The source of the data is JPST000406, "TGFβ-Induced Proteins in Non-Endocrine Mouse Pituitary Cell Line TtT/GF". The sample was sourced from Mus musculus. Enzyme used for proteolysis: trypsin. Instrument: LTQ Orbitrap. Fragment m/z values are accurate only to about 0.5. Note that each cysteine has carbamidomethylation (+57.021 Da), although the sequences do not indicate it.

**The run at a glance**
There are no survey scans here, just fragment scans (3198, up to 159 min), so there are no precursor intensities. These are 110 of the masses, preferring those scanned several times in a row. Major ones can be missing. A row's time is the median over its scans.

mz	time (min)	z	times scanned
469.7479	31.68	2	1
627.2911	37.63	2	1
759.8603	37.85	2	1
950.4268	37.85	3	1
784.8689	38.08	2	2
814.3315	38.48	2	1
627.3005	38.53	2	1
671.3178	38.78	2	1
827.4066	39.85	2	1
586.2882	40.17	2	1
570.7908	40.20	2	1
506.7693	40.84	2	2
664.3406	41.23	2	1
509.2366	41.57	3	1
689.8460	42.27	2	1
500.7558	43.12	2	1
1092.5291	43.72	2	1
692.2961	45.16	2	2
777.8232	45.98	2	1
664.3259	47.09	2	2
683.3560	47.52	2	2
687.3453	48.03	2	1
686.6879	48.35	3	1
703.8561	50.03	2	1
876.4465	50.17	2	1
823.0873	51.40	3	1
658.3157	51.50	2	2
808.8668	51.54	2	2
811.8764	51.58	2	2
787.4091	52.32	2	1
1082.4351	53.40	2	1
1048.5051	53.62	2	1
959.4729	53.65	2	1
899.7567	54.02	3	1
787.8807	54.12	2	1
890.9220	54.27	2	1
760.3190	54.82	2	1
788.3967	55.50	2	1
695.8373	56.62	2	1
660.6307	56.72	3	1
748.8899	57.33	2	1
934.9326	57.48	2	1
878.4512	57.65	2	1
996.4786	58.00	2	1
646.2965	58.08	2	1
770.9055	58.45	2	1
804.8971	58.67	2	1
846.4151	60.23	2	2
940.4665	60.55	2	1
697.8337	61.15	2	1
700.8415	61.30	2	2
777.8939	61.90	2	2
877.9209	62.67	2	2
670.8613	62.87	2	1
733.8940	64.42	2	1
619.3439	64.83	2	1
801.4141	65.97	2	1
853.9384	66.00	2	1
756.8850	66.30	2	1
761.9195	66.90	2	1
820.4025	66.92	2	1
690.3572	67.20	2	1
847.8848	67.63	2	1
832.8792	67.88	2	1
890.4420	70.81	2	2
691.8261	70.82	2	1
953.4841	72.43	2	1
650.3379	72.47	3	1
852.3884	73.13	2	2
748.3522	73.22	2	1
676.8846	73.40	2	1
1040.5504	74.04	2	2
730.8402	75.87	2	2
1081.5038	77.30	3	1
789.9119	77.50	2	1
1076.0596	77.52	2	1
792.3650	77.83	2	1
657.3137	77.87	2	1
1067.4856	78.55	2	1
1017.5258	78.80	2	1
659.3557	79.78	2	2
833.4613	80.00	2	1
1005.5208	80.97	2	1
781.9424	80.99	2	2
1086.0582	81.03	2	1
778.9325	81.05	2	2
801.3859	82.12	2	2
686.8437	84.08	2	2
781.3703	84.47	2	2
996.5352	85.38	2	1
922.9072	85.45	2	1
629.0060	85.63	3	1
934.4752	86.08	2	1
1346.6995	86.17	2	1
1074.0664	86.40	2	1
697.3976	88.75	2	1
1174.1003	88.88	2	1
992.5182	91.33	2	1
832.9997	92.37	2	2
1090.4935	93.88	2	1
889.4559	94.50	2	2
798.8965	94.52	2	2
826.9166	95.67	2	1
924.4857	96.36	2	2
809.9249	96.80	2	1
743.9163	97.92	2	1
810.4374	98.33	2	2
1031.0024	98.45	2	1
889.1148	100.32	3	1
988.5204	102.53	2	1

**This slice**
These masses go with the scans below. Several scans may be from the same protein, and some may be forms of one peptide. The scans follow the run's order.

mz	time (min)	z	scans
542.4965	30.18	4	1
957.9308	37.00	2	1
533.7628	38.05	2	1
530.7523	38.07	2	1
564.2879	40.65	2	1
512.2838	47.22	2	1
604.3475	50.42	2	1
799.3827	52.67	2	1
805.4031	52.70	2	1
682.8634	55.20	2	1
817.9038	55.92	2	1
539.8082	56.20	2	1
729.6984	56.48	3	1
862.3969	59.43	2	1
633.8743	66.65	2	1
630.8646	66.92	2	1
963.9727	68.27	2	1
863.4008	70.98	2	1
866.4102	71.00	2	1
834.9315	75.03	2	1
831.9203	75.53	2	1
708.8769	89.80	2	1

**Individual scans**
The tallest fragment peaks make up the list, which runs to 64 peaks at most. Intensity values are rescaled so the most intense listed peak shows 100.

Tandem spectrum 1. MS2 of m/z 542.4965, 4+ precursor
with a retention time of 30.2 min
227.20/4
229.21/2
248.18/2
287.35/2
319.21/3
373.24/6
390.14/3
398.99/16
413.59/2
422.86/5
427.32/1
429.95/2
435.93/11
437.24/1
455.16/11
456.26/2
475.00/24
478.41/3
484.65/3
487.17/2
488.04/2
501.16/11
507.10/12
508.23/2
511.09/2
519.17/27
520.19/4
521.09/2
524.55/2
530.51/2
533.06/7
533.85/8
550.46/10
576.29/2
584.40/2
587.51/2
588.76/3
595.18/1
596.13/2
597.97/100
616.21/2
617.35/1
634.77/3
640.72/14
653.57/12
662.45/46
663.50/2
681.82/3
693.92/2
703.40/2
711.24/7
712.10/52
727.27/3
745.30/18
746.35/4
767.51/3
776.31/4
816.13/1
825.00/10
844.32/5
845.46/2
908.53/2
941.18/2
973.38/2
Peptide call: SCAAEPEVEPEAHEGDGDK[+6.0201]K[+6.0201]
Match confidence: 99%
Peak identities: y2+ at 287.35 | b3+ at 319.21 | b4+ at 390.14 | y11+++ at 398.99 | y13+++ at 475.00 | b5-H2O+ at 501.16 | b5+ at 519.17 | b5+ M+1 at 520.19 | y15+++ at 550.46 | y11++ at 597.97 | y18+++ at 640.72 | y12-H2O++ at 653.57 | y12++ at 662.45 | y13++ at 712.10 | b7-H2O+ at 727.27 | b7+ at 745.30 | b7+ M+1 at 746.35 | y14++ at 776.31 | y15++ at 825.00 | b8+ at 844.32 | b8+ M+1 at 845.46 | b9+ at 973.38

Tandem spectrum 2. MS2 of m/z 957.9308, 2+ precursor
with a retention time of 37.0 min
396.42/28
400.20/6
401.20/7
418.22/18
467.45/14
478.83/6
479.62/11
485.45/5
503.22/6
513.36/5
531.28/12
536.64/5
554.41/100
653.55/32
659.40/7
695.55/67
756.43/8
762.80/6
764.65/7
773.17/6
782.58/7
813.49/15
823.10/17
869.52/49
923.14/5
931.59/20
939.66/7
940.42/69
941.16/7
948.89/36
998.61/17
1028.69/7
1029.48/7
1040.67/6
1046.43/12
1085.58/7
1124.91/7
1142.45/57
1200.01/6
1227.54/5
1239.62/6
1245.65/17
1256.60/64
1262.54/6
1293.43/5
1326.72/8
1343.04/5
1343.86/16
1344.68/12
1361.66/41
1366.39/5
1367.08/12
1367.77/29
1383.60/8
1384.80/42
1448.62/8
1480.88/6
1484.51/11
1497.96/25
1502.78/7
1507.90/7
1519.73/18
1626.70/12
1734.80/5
Peptide call: CQEIQNGSESEVSASQR[+6.0201]
Match confidence: 99%
Peak identities: y3+ at 396.42 | b3-H2O+ at 400.20 | b3-NH3+ at 401.20 | b3+ at 418.22 | y4+ at 467.45 | a4+ at 503.22 | b4-H2O+ at 513.36 | b4+ at 531.28 | y5+ at 554.41 | y6+ at 653.55 | b5+ at 659.40 | b6-NH3+ at 756.43 | y7-H2O+ at 764.65 | y7+ at 782.58 | b7-NH3+ at 813.49 | y8+ at 869.52 | precursor-H2O++ at 948.89 | y9+ at 998.61 | b9-H2O+ at 1028.69 | b9+ at 1046.43 | y10+ at 1085.58 | y11+ at 1142.45 | y12-NH3+ at 1239.62 | b11-NH3+ at 1245.65 | y12+ at 1256.60 | b11+ at 1262.54 | b12+ at 1361.66 | y13-NH3+ at 1367.77 | y13+ at 1384.80 | b13+ at 1448.62 | y14-NH3+ at 1480.88 | y14+ at 1497.96 | b14-NH3+ at 1502.78 | b14+ at 1519.73 | y15+ at 1626.70 | b16+ at 1734.80

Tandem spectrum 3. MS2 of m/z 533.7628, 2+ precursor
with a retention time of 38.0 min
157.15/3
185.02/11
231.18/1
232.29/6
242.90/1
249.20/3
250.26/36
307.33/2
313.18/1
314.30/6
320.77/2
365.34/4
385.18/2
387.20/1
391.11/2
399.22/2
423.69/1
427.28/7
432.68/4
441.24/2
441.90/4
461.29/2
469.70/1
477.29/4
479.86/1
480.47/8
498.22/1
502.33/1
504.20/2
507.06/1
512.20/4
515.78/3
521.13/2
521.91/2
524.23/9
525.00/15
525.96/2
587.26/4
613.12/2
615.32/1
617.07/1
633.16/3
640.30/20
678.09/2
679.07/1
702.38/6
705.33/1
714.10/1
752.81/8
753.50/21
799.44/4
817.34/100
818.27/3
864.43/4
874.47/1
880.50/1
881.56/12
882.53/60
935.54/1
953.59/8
Peptide call: IAELCDDPK[+6.0201]
Match confidence: 99%
Peak identities: a2+ at 157.15 | b2+ at 185.02 | y2-H2O+ at 232.29 | y2+ at 250.26 | b3+ at 314.30 | y5++ at 320.77 | y3+ at 365.34 | b4+ at 427.28 | y7++ at 441.90 | y8++ at 477.29 | y4+ at 480.47 | precursor-H2O++ at 525.00 | b5+ at 587.26 | y5+ at 640.30 | b6+ at 702.38 | y6+ at 753.50 | b7-H2O+ at 799.44 | b7+ at 817.34 | b7+ M+1 at 818.27 | y7-H2O+ at 864.43 | y7+ at 882.53 | y8+ at 953.59

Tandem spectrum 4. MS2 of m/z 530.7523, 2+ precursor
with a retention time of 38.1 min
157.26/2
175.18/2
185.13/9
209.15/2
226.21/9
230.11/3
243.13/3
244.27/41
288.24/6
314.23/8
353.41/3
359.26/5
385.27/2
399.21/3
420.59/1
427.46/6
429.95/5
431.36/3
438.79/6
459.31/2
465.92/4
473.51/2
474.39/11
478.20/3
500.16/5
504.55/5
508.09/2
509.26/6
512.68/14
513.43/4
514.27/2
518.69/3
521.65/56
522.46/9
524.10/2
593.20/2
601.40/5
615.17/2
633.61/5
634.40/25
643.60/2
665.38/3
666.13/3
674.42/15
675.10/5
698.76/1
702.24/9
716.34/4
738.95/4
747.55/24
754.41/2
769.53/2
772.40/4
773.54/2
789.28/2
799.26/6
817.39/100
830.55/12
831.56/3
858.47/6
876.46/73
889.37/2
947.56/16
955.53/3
Compared with scan 3, the neutral mass is about 6.02 Da lighter. The peaks in common include that scan's b2+, b3+, b4+, b6+ and b7+. Shifted by that mass: that scan's y2+ to 244.27, y3+ to 359.26, y4+ to 474.39, y5+ to 634.40, y6+ to 747.55.
Peptide call: IAELCDDPK
Match confidence: 99%
Peak identities: a2+ at 157.26 | b2+ at 185.13 | y2-H2O+ at 226.21 | y2+ at 244.27 | b3+ at 314.23 | y3+ at 359.26 | b4+ at 427.46 | y7++ at 438.79 | y4+ at 474.39 | precursor-H2O++ at 521.65 | y5+ at 634.40 | a6+ at 674.42 | b6+ at 702.24 | y6+ at 747.55 | b7+ at 817.39 | y7-H2O+ at 858.47 | y7+ at 876.46 | y8+ at 947.56

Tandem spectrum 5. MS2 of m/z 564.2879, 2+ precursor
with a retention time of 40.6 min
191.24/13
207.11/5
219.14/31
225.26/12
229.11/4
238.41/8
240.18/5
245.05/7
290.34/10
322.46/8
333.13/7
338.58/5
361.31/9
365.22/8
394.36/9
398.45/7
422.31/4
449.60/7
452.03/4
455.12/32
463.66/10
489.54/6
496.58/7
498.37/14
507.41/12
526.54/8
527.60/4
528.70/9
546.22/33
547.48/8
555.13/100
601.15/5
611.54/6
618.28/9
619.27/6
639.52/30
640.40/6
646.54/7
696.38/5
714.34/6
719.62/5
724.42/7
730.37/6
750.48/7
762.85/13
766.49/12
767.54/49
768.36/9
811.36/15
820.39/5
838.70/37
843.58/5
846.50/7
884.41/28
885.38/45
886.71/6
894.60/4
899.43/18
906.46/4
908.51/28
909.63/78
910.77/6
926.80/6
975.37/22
Peptide call: AFAAQEDLEK[+6.0201]
Match confidence: 99%
Peak identities: a2+ at 191.24 | b2+ at 219.14 | b3+ at 290.34 | b4+ at 361.31 | b5+ at 489.54 | precursor-H2O++ at 555.13 | b6+ at 618.28 | y5+ at 639.52 | y5+ M+1 at 640.40 | y6-NH3+ at 750.48 | y6+ at 767.54 | y6+ M+1 at 768.36 | y7+ at 838.70 | b8+ at 846.50 | y8+ at 909.63 | y8+ M+1 at 910.77 | b9+ at 975.37

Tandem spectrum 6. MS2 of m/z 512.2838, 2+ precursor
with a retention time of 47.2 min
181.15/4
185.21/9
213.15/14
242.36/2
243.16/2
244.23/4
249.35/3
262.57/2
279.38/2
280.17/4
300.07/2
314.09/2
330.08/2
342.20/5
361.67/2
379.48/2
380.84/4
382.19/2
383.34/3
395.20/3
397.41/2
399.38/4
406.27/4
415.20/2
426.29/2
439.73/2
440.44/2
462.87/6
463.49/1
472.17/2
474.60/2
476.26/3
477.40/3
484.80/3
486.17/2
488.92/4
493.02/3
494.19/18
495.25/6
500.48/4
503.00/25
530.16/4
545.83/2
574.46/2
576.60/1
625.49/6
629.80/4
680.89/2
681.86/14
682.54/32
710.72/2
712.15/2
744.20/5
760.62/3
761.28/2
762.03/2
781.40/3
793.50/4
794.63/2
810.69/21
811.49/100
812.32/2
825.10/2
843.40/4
Peptide call: VLEGMDVVR[+6.0201]
Match confidence: 99%
Peak identities: y1+ at 181.15 | a2+ at 185.21 | b2+ at 213.15 | y2+ at 280.17 | b3+ at 342.20 | b4+ at 399.38 | y4-H2O+ at 476.26 | y4+ at 494.19 | y4+ M+1 at 495.25 | precursor-H2O++ at 503.00 | b5+ at 530.16 | y6+ at 682.54 | y7-H2O+ at 793.50 | y7-H2O+ M+1 at 794.63 | y7+ at 811.49 | y7+ M+1 at 812.32 | b8+ at 843.40

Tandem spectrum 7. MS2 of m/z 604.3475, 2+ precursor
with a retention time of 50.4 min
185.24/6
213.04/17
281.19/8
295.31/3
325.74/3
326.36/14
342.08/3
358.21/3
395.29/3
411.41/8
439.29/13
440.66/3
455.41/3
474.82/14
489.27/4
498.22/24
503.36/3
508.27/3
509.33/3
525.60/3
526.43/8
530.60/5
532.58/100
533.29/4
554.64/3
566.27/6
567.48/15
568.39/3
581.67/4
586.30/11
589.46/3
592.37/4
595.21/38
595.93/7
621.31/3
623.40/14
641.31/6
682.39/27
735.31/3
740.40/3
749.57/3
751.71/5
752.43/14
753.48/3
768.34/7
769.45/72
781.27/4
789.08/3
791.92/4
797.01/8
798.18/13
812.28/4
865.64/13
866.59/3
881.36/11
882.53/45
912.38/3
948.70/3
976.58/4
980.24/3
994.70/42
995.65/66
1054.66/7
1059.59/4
Peptide call: VLLISDPTTDK[+6.0201]
Match confidence: 99%
Peak identities: a2+ at 185.24 | b2+ at 213.04 | b3+ at 326.36 | a4+ at 411.41 | b4+ at 439.29 | y9++ at 498.22 | b5+ at 526.43 | y5+ at 567.48 | y5+ M+1 at 568.39 | precursor-H2O++ at 595.21 | b6-H2O+ at 623.40 | y6+ at 682.39 | y7-NH3+ at 752.43 | y7-NH3+ M+1 at 753.48 | y7+ at 769.45 | y8+ at 882.53 | y9+ at 995.65

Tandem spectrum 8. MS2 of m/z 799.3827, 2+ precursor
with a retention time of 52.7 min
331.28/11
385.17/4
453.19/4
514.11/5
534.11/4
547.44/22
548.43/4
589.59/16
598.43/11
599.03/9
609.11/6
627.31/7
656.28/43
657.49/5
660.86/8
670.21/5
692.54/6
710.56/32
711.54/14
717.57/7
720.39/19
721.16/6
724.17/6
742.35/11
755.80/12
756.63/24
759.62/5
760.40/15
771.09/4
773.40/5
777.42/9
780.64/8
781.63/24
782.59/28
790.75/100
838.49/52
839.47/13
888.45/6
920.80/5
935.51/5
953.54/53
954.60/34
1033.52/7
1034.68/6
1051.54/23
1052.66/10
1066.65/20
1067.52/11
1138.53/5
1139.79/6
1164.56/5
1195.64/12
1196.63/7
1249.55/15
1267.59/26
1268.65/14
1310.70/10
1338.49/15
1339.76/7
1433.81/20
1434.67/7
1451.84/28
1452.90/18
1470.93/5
Peptide call: GTEDELDKYSEALK
Match confidence: 99%
Peak identities: y3+ at 331.28 | b4-H2O+ at 385.17 | b5-H2O+ at 514.11 | y5+ at 547.44 | y5+ M+1 at 548.43 | y10-H2O++ at 589.59 | y10++ at 598.43 | b6-H2O+ at 627.31 | y11++ at 656.28 | y6-H2O+ at 692.54 | y6+ at 710.56 | y6+ M+1 at 711.54 | y12++ at 720.39 | b7-H2O+ at 742.35 | b7+ at 760.40 | y13++ at 771.09 | precursor-H2O++ at 790.75 | y7+ at 838.49 | y7+ M+1 at 839.47 | b8+ at 888.45 | y8-H2O+ at 935.51 | y8+ at 953.54 | y8+ M+1 at 954.60 | b9-H2O+ at 1033.52 | b9+ at 1051.54 | b9+ M+1 at 1052.66 | y9+ at 1066.65 | y9+ M+1 at 1067.52 | b10+ at 1138.53 | y10+ at 1195.64 | y10+ M+1 at 1196.63 | b11-H2O+ at 1249.55 | b11+ at 1267.59 | b11+ M+1 at 1268.65 | y11+ at 1310.70 | b12+ at 1338.49 | b13-H2O+ at 1433.81 | b13+ at 1451.84 | b13+ M+1 at 1452.90

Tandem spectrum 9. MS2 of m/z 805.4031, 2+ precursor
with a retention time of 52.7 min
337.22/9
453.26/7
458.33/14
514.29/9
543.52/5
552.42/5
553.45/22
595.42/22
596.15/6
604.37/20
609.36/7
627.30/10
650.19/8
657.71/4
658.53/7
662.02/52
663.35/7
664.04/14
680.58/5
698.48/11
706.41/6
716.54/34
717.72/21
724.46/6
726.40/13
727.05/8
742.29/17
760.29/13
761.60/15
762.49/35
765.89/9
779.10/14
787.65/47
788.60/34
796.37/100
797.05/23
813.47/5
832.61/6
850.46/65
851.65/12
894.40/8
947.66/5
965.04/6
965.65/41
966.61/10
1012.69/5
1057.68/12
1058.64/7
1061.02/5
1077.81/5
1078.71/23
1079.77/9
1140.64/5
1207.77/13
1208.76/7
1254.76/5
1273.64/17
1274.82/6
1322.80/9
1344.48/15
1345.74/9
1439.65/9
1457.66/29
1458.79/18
Relative to scan 8, the neutral mass is about 12.04 Da heavier. The peaks in common include that scan's b7+. Shifted by that mass, divided by the ion's charge: scan 8's y7+ to 850.46, y8+ to 965.65, y9+ to 1078.71, y10+ to 1207.77, y10++ to 604.37.
Peptide call: GTEDELDK[+6.0201]YSEALK[+6.0201]
Match confidence: 99%
Peak identities: y3+ at 337.22 | b5-H2O+ at 514.29 | y5+ at 553.45 | y10-H2O++ at 595.42 | y10++ at 604.37 | b6-H2O+ at 627.30 | y11++ at 662.02 | y6-H2O+ at 698.48 | y6+ at 716.54 | y12++ at 726.40 | b7-H2O+ at 742.29 | b7+ at 760.29 | precursor-H2O++ at 796.37 | y7-H2O+ at 832.61 | y7+ at 850.46 | y7+ M+1 at 851.65 | b8+ at 894.40 | y8-H2O+ at 947.66 | y8+ at 965.65 | y8+ M+1 at 966.61 | b9+ at 1057.68 | b9+ M+1 at 1058.64 | y9+ at 1078.71 | y9+ M+1 at 1079.77 | y10+ at 1207.77 | y10+ M+1 at 1208.76 | b11+ at 1273.64 | b11+ M+1 at 1274.82 | y11+ at 1322.80 | b13-H2O+ at 1439.65 | b13+ at 1457.66 | b13+ M+1 at 1458.79

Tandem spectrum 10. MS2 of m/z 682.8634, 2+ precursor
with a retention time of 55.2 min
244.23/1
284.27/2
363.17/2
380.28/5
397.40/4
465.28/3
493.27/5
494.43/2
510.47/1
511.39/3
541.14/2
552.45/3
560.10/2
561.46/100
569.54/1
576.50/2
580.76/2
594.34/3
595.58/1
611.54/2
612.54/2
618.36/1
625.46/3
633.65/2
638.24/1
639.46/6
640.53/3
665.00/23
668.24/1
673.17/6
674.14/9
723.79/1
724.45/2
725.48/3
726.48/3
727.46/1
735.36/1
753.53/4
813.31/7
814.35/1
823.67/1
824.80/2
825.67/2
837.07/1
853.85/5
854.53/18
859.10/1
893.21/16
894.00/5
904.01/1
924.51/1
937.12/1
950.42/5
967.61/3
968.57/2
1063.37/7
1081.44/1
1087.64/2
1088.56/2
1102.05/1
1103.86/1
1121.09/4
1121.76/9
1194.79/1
Peptide call: ENPGLTQDIIMK[+6.0201]
Match confidence: 99%
Peak identities: y2+ at 284.27 | y3+ at 397.40 | b5-H2O+ at 493.27 | y4+ at 510.47 | b5+ at 511.39 | y10++ at 561.46 | b6-H2O+ at 594.34 | y5+ at 625.46 | precursor-H2O++ at 674.14 | y6+ at 753.53 | y7+ at 854.53 | y8+ at 967.61 | b9+ at 968.57 | y10+ at 1121.76

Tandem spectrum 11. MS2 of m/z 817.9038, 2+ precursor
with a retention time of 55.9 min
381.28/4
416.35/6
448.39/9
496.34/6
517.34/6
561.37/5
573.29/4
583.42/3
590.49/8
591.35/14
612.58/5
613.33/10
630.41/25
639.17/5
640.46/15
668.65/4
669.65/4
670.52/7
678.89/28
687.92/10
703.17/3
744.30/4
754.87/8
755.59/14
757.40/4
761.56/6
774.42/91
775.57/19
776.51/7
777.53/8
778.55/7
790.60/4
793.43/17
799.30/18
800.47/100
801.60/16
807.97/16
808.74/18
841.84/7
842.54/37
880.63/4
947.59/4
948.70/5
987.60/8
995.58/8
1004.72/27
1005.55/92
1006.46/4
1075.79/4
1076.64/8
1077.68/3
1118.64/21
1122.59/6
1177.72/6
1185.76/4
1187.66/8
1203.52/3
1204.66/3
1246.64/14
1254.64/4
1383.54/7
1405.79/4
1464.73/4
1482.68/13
Peptide call: LFQQIYSDGSDEVK[+6.0201]
Match confidence: 99%
Peak identities: y3+ at 381.28 | y4+ at 496.34 | b4+ at 517.34 | y5+ at 583.42 | b5-H2O+ at 612.58 | b5-NH3+ at 613.33 | b5+ at 630.41 | y6+ at 640.46 | y12-H2O++ at 678.89 | y12++ at 687.92 | y7+ at 755.59 | y13++ at 761.56 | b6+ at 793.43 | precursor-H2O++ at 808.74 | y8+ at 842.54 | b7+ at 880.63 | y9-H2O+ at 987.60 | b8+ at 995.58 | y9+ at 1005.55 | y9+ M+1 at 1006.46 | y10+ at 1118.64 | b10-NH3+ at 1122.59 | y11+ at 1246.64 | b11+ at 1254.64 | b13-H2O+ at 1464.73 | b13+ at 1482.68

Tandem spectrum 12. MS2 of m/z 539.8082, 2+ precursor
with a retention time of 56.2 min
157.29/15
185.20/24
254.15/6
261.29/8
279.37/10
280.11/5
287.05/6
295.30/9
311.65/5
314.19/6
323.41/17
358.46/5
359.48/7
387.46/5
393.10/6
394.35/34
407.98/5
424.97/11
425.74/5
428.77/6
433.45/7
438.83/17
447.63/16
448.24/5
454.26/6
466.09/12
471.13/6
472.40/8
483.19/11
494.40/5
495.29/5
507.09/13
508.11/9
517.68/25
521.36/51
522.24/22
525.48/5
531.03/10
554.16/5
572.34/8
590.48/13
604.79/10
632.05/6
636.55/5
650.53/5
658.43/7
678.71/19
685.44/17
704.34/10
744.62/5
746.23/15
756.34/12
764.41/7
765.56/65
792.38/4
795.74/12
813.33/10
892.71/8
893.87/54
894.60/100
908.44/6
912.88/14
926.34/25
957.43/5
Peptide call: ALEEELAGLK[+6.0201]
Match confidence: 99%
Peak identities: a2+ at 157.29 | b2+ at 185.20 | b3+ at 314.19 | y3+ at 323.41 | y4+ at 394.35 | precursor-H2O++ at 531.03 | b5+ at 572.34 | y6+ at 636.55 | b6+ at 685.44 | b7+ at 756.34 | y7+ at 765.56 | b8+ at 813.33 | y8+ at 894.60

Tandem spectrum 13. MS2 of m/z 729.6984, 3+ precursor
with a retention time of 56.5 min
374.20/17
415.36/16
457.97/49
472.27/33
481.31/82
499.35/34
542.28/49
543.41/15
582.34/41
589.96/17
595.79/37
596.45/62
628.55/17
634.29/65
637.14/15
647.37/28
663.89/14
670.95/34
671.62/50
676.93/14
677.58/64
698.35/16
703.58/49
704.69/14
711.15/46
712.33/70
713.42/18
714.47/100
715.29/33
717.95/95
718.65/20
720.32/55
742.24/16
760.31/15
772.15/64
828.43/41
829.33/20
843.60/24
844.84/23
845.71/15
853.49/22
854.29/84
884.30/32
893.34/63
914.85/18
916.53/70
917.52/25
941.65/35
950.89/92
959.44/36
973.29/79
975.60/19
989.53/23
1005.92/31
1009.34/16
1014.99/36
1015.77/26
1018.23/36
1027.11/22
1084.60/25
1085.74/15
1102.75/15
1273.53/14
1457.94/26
Against scan 9, the neutral mass is about 577.28 Da heavier. Recurring here: scan 9's b7+ and b11+. Shifted by that mass, divided by the ion's charge: that scan's y10++ to 893.34 (y15++ here), y11++ to 950.89 (y16++ here), y12++ to 1014.99 (y17++ here).
Peptide call: GTEDELDK[+6.0201]YSEALK[+6.0201]DAQEK[+6.0201]
Match confidence: 99%
Peak identities: y8++ at 457.97 | y4+ at 481.31 | y15+++ at 595.79 | y5+ at 596.45 | y16+++ at 634.29 | b11++ at 637.14 | y11++ at 647.37 | b12-H2O++ at 663.89 | y12++ at 714.47 | b7-H2O+ at 742.24 | b7+ at 760.31 | y13++ at 772.15 | y14++ at 828.43 | y7+ at 843.60 | b15++ at 854.29 | y15++ at 893.34 | y16++ at 950.89 | y17++ at 1014.99 | b18++ at 1018.23 | b11+ at 1273.53

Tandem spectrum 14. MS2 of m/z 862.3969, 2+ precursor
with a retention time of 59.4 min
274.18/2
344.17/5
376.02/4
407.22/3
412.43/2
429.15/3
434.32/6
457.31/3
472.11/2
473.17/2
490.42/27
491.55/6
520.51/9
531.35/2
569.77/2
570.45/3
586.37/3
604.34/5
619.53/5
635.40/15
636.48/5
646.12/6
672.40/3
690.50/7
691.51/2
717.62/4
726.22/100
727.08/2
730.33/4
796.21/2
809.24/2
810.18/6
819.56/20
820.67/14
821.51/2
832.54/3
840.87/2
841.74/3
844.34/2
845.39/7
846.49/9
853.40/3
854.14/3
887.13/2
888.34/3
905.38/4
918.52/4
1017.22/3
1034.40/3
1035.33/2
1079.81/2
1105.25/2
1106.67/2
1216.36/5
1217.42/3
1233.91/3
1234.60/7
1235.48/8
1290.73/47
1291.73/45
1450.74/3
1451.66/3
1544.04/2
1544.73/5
Peptide call: SWCPDCVEAEPVIR[+6.0201]
Match confidence: 99%
Peak identities: b2+ at 274.18 | b3+ at 434.32 | y4+ at 490.42 | y4+ M+1 at 491.55 | b4+ at 531.35 | y5+ at 619.53 | y6-H2O+ at 672.40 | y6+ at 690.50 | y6+ M+1 at 691.51 | y12++ at 726.22 | y7+ at 819.56 | y7+ M+1 at 820.67 | b7+ at 905.38 | y8+ at 918.52 | b8+ at 1034.40 | b10+ at 1234.60 | y11+ at 1290.73 | y11+ M+1 at 1291.73 | y12+ at 1450.74 | y12+ M+1 at 1451.66

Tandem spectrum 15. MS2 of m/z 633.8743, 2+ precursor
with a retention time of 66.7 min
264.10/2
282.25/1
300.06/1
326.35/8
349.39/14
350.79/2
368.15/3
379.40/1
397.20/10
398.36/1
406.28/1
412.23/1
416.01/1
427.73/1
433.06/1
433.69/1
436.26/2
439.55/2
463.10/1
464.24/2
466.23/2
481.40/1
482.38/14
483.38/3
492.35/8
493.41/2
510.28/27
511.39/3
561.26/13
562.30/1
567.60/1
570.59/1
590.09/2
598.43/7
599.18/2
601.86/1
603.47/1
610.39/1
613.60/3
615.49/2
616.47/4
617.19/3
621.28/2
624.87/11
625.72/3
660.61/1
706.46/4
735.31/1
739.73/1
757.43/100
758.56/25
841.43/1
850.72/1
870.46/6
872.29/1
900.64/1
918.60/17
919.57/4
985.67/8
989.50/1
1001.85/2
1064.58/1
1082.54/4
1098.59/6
Peptide call: APLDIPVPDPVK[+6.0201]
Match confidence: 99%
Peak identities: y3+ at 349.39 | b4+ at 397.20 | b4+ M+1 at 398.36 | y4+ at 464.24 | a5+ at 482.38 | b5-H2O+ at 492.35 | b5+ at 510.28 | b5+ M+1 at 511.39 | y5+ at 561.26 | y5+ M+1 at 562.30 | y11++ at 598.43 | precursor-H2O++ at 624.87 | b7+ at 706.46 | y7+ at 757.43 | y7+ M+1 at 758.56 | y8+ at 870.46 | b9+ at 918.60 | b9+ M+1 at 919.57 | y9+ at 985.67 | y10+ at 1098.59

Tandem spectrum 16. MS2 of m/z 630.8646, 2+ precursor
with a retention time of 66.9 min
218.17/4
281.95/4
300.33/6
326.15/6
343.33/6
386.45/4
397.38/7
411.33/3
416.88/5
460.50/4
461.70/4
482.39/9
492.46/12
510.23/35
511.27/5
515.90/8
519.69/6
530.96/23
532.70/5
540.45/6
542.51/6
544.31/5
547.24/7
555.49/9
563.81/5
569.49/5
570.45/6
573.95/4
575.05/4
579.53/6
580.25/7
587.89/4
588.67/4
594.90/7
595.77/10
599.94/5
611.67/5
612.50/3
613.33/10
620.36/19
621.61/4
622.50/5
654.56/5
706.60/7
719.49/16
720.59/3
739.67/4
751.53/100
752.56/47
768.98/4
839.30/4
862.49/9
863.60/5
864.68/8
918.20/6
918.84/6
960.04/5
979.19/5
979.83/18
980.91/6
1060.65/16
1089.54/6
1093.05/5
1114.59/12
Against scan 15, the neutral mass is about 6.02 Da lighter. Recurring here: that scan's b4+, b5+, b7+ and b9+. Shifted by that mass: that scan's y3+ to 343.33, y5+ to 555.49, y7+ to 751.53, y8+ to 864.68, y9+ to 979.83.
Peptide call: APLDIPVPDPVK
Match confidence: 99%
Peak identities: y3+ at 343.33 | b4+ at 397.38 | a5+ at 482.39 | b5-H2O+ at 492.46 | b5+ at 510.23 | b5+ M+1 at 511.27 | y5+ at 555.49 | a6+ at 579.53 | y11++ at 595.77 | y6+ at 654.56 | b7+ at 706.60 | y7+ at 751.53 | y7+ M+1 at 752.56 | y8+ at 864.68 | b9+ at 918.84 | y9+ at 979.83 | y9+ M+1 at 980.91 | b11+ at 1114.59

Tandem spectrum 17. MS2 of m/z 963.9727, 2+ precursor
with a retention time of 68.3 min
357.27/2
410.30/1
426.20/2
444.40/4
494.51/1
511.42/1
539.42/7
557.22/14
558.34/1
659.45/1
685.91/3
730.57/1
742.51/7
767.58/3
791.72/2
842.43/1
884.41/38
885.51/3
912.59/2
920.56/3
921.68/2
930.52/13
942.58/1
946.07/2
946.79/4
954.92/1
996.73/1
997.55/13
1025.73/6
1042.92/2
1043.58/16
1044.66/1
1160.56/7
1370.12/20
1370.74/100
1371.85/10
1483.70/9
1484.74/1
Peptide call: AGDTVIPLYIPQCGECK[+6.0201]
Match confidence: 99%
Peak identities: b5-H2O+ at 426.20 | b5+ at 444.40 | b6-H2O+ at 539.42 | b6+ at 557.22 | b6+ M+1 at 558.34 | y11++ at 685.91 | y12++ at 742.51 | b8+ at 767.58 | y7+ at 884.41 | y7+ M+1 at 885.51 | b9-H2O+ at 912.59 | b9+ at 930.52 | y8+ at 997.55 | b10-H2O+ at 1025.73 | b10+ at 1043.58 | b10+ M+1 at 1044.66 | y9+ at 1160.56 | y11+ at 1370.74 | y11+ M+1 at 1371.85 | y12+ at 1483.70 | y12+ M+1 at 1484.74

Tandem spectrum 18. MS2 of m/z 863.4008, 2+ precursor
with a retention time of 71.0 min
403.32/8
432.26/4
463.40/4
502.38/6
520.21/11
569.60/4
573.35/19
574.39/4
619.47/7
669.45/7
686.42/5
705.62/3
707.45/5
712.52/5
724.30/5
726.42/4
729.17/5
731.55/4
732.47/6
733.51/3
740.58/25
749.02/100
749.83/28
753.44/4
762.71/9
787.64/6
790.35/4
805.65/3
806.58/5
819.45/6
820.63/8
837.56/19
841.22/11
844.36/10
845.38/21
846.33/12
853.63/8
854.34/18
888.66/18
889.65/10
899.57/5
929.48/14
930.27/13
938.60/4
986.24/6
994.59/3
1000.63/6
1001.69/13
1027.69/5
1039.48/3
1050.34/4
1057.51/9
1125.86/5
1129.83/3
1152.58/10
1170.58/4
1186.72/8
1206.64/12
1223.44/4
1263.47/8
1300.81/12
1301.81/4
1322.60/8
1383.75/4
Peptide call: DPETLLGYSMVGCQR
Match confidence: 99%
Peak identities: y3+ at 463.40 | y4-H2O+ at 502.38 | y4+ at 520.21 | y5+ at 619.47 | b6+ at 669.45 | b7+ at 726.42 | y6-H2O+ at 732.47 | y7-H2O+ at 819.45 | y7+ at 837.56 | precursor-H2O++ at 854.34 | y8+ at 1000.63 | y9-H2O+ at 1039.48 | y9+ at 1057.51 | y10-H2O+ at 1152.58 | y10+ at 1170.58 | b11+ at 1206.64 | b12+ at 1263.47

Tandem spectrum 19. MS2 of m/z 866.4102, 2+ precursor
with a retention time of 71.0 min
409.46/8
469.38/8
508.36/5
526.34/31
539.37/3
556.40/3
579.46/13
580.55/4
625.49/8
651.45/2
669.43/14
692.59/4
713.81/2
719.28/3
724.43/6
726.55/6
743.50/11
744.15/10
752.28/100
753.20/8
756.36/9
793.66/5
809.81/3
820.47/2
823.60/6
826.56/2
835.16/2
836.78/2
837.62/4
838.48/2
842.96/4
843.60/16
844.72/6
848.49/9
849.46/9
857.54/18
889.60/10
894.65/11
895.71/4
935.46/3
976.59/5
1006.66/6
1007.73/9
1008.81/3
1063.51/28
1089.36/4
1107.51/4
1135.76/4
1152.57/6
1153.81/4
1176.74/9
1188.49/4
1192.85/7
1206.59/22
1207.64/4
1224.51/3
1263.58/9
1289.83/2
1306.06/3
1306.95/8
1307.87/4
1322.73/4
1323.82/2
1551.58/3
Against scan 18, this peptide measures about 6.02 Da heavier. Recurring here: scan 18's b6+, b7+, b11+ and b12+. Moved by the same mass: that scan's y3+ to 469.38, y4+ to 526.34, y5+ to 625.49, y7+ to 843.60, y8+ to 1006.66.
Peptide call: DPETLLGYSMVGCQR[+6.0201]
Match confidence: 99%
Peak identities: y3+ at 469.38 | y4-H2O+ at 508.36 | y4+ at 526.34 | b5+ at 556.40 | y5+ at 625.49 | b6-H2O+ at 651.45 | b6+ at 669.43 | b7+ at 726.55 | y6+ at 756.36 | y7-NH3+ at 826.56 | y7+ at 843.60 | y7+ M+1 at 844.72 | precursor-H2O++ at 857.54 | b8+ at 889.60 | b9+ at 976.59 | y8+ at 1006.66 | y9+ at 1063.51 | b10+ at 1107.51 | y10+ at 1176.74 | b11+ at 1206.59 | b11+ M+1 at 1207.64 | b12+ at 1263.58 | y11+ at 1289.83 | b14+ at 1551.58

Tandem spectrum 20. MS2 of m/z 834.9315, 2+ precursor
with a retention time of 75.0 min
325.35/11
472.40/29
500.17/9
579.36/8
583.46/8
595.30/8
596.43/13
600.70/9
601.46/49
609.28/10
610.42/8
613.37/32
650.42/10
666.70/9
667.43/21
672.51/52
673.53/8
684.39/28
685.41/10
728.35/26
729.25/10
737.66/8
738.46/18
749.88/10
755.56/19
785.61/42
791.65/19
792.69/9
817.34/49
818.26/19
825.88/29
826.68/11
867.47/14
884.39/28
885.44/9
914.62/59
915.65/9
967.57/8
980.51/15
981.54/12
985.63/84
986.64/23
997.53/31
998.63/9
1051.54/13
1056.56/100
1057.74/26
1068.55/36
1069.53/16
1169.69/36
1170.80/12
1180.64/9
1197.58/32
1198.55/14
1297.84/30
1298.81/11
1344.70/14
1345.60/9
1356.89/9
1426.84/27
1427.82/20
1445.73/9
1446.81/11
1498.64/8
Peptide call: NQEQLAAELAEFTAK[+6.0201]
Match confidence: 99%
Peak identities: y3+ at 325.35 | y4+ at 472.40 | b4+ at 500.17 | y5-H2O+ at 583.46 | b5-H2O+ at 595.30 | b5-NH3+ at 596.43 | y5+ at 601.46 | b5+ at 613.37 | b6-NH3+ at 667.43 | y6+ at 672.51 | y6+ M+1 at 673.53 | b6+ at 684.39 | b6+ M+1 at 685.41 | b7-NH3+ at 738.46 | b7+ at 755.56 | y7+ at 785.61 | precursor-H2O++ at 825.88 | b8-NH3+ at 867.47 | b8+ at 884.39 | b8+ M+1 at 885.44 | y8+ at 914.62 | y8+ M+1 at 915.65 | y9-H2O+ at 967.57 | b9-NH3+ at 980.51 | b9-NH3+ M+1 at 981.54 | y9+ at 985.63 | y9+ M+1 at 986.64 | b9+ at 997.53 | b9+ M+1 at 998.63 | b10-NH3+ at 1051.54 | y10+ at 1056.56 | y10+ M+1 at 1057.74 | b10+ at 1068.55 | b10+ M+1 at 1069.53 | y11+ at 1169.69 | y11+ M+1 at 1170.80 | b11-NH3+ at 1180.64 | b11+ at 1197.58 | b11+ M+1 at 1198.55 | y12+ at 1297.84 | y12+ M+1 at 1298.81 | b12+ at 1344.70 | b12+ M+1 at 1345.60 | y13+ at 1426.84 | y13+ M+1 at 1427.82 | b13+ at 1445.73 | b14-H2O+ at 1498.64

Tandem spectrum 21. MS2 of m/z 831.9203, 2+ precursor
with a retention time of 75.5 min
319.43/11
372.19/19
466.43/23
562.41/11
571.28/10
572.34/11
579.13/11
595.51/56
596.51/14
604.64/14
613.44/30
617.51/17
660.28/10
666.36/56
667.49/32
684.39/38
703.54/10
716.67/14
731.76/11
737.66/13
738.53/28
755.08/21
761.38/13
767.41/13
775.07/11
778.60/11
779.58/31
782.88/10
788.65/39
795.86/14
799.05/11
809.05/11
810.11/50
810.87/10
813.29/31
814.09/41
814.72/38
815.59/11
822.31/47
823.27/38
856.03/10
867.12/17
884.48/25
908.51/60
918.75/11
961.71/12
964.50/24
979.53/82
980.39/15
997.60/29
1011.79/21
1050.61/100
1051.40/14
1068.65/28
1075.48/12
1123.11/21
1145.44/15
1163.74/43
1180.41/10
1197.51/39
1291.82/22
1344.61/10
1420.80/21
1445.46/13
Relative to scan 20, the neutral mass is about 6.02 Da lighter. Shared peaks include scan 20's b5+, b6+, b8+, b9+, b10+, b11+ and b12+. Shifted by that mass: scan 20's y3+ to 319.43, y4+ to 466.43, y5+ to 595.51, y6+ to 666.36, y7+ to 779.58.
Peptide call: NQEQLAAELAEFTAK
Match confidence: 99%
Peak identities: y3+ at 319.43 | b3+ at 372.19 | y4+ at 466.43 | y5+ at 595.51 | b5+ at 613.44 | y6+ at 666.36 | y6+ M+1 at 667.49 | b6+ at 684.39 | b7-NH3+ at 738.53 | y14++ at 775.07 | y7+ at 779.58 | b8+ at 884.48 | y8+ at 908.51 | y9+ at 979.53 | y9+ M+1 at 980.39 | b9+ at 997.60 | y10+ at 1050.61 | b10+ at 1068.65 | y11+ at 1163.74 | b11+ at 1197.51 | y12+ at 1291.82 | b12+ at 1344.61 | y13+ at 1420.80

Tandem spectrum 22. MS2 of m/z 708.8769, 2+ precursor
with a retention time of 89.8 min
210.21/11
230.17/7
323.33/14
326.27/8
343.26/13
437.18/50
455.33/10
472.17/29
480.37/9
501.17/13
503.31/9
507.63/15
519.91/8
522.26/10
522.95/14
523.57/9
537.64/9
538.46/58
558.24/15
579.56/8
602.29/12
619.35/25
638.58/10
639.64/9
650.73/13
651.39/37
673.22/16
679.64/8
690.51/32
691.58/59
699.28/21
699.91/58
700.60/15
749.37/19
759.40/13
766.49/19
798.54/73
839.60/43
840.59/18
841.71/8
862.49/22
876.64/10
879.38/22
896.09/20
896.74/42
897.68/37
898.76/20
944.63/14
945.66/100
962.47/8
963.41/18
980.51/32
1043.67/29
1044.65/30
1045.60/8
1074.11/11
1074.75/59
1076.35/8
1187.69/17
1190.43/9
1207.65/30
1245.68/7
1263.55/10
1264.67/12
Peptide call: DNLEFFLTNLGK[+6.0201]
Match confidence: 99%
Peak identities: y2+ at 210.21 | b2+ at 230.17 | y3+ at 323.33 | b3+ at 343.26 | y4+ at 437.18 | b4-NH3+ at 455.33 | b4+ at 472.17 | y5+ at 538.46 | b5-NH3+ at 602.29 | b5+ at 619.35 | y6+ at 651.39 | precursor-H2O++ at 699.91 | b6-NH3+ at 749.37 | b6+ at 766.49 | y7+ at 798.54 | b7-NH3+ at 862.49 | b7+ at 879.38 | y8+ at 945.66 | b8-H2O+ at 962.47 | b8-NH3+ at 963.41 | b8+ at 980.51 | y9+ at 1074.75 | b9-H2O+ at 1076.35 | y10+ at 1187.69 | b10+ at 1207.65 | b11+ at 1264.67

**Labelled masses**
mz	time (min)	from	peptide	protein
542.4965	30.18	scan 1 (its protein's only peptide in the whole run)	SCAAEPEVEPEAHEGDGDK[+6.0201]K[+6.0201]	Hdgf (rests on one peptide)
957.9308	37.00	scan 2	CQEIQNGSESEVSASQR[+6.0201]	Sugt1
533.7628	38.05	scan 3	IAELCDDPK[+6.0201]	Vcl
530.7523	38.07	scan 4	IAELCDDPK	Vcl
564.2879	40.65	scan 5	AFAAQEDLEK[+6.0201]	Rdx
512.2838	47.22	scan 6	VLEGMDVVR[+6.0201]	Ppib
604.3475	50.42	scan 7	VLLISDPTTDK[+6.0201]	Ide
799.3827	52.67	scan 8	GTEDELDKYSEALK	Tpm1 (or a close relative)
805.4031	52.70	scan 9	GTEDELDK[+6.0201]YSEALK[+6.0201]	Tpm1 (or a close relative)
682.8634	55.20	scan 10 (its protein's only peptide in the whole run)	ENPGLTQDIIMK[+6.0201]	Pdcd10 (rests on one peptide)
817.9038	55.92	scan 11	LFQQIYSDGSDEVK[+6.0201]	Sugt1
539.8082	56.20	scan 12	ALEEELAGLK[+6.0201]	Smc2
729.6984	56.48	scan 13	GTEDELDK[+6.0201]YSEALK[+6.0201]DAQEK[+6.0201]	Tpm1 (or a close relative)
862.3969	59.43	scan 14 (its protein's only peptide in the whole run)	SWCPDCVEAEPVIR[+6.0201]	Txndc17 (rests on one peptide)
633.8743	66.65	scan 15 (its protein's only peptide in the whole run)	APLDIPVPDPVK[+6.0201]	Psme1 (rests on one peptide)
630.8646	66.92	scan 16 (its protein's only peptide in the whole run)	APLDIPVPDPVK	Psme1 (rests on one peptide)
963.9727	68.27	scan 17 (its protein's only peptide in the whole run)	AGDTVIPLYIPQCGECK[+6.0201]	Adh5 (rests on one peptide)
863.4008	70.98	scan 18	DPETLLGYSMVGCQR	Fasn
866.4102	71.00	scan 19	DPETLLGYSMVGCQR[+6.0201]	Fasn
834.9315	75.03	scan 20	NQEQLAAELAEFTAK[+6.0201]	Rdx
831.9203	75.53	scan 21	NQEQLAAELAEFTAK	Rdx
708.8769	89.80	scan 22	DNLEFFLTNLGK[+6.0201]	Fasn

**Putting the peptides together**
- Scans 2 and 11: 2 peptides of Protein SGT1 homolog (Sugt1, Q9CX34). These scans cover residues 122-138 and 283-296 of its 336 residues.
- Scans 5, 20 and 21: 2 peptides of Radixin (Rdx, P26043). These scans cover residues 413-427 and 449-458 of its 583 residues.
- Scans 8, 9 and 13: 2 peptides of Isoform 2 of Tropomyosin alpha-1 chain (Tpm1, P58771-2). These scans cover residues 52-70 of its 284 residues. Each could also come from a close relative.
- Scans 18, 19 and 22: 2 peptides of Fatty acid synthase (Fasn, P19096). These scans cover residues 123-137 and 791-802 of its 2504 residues.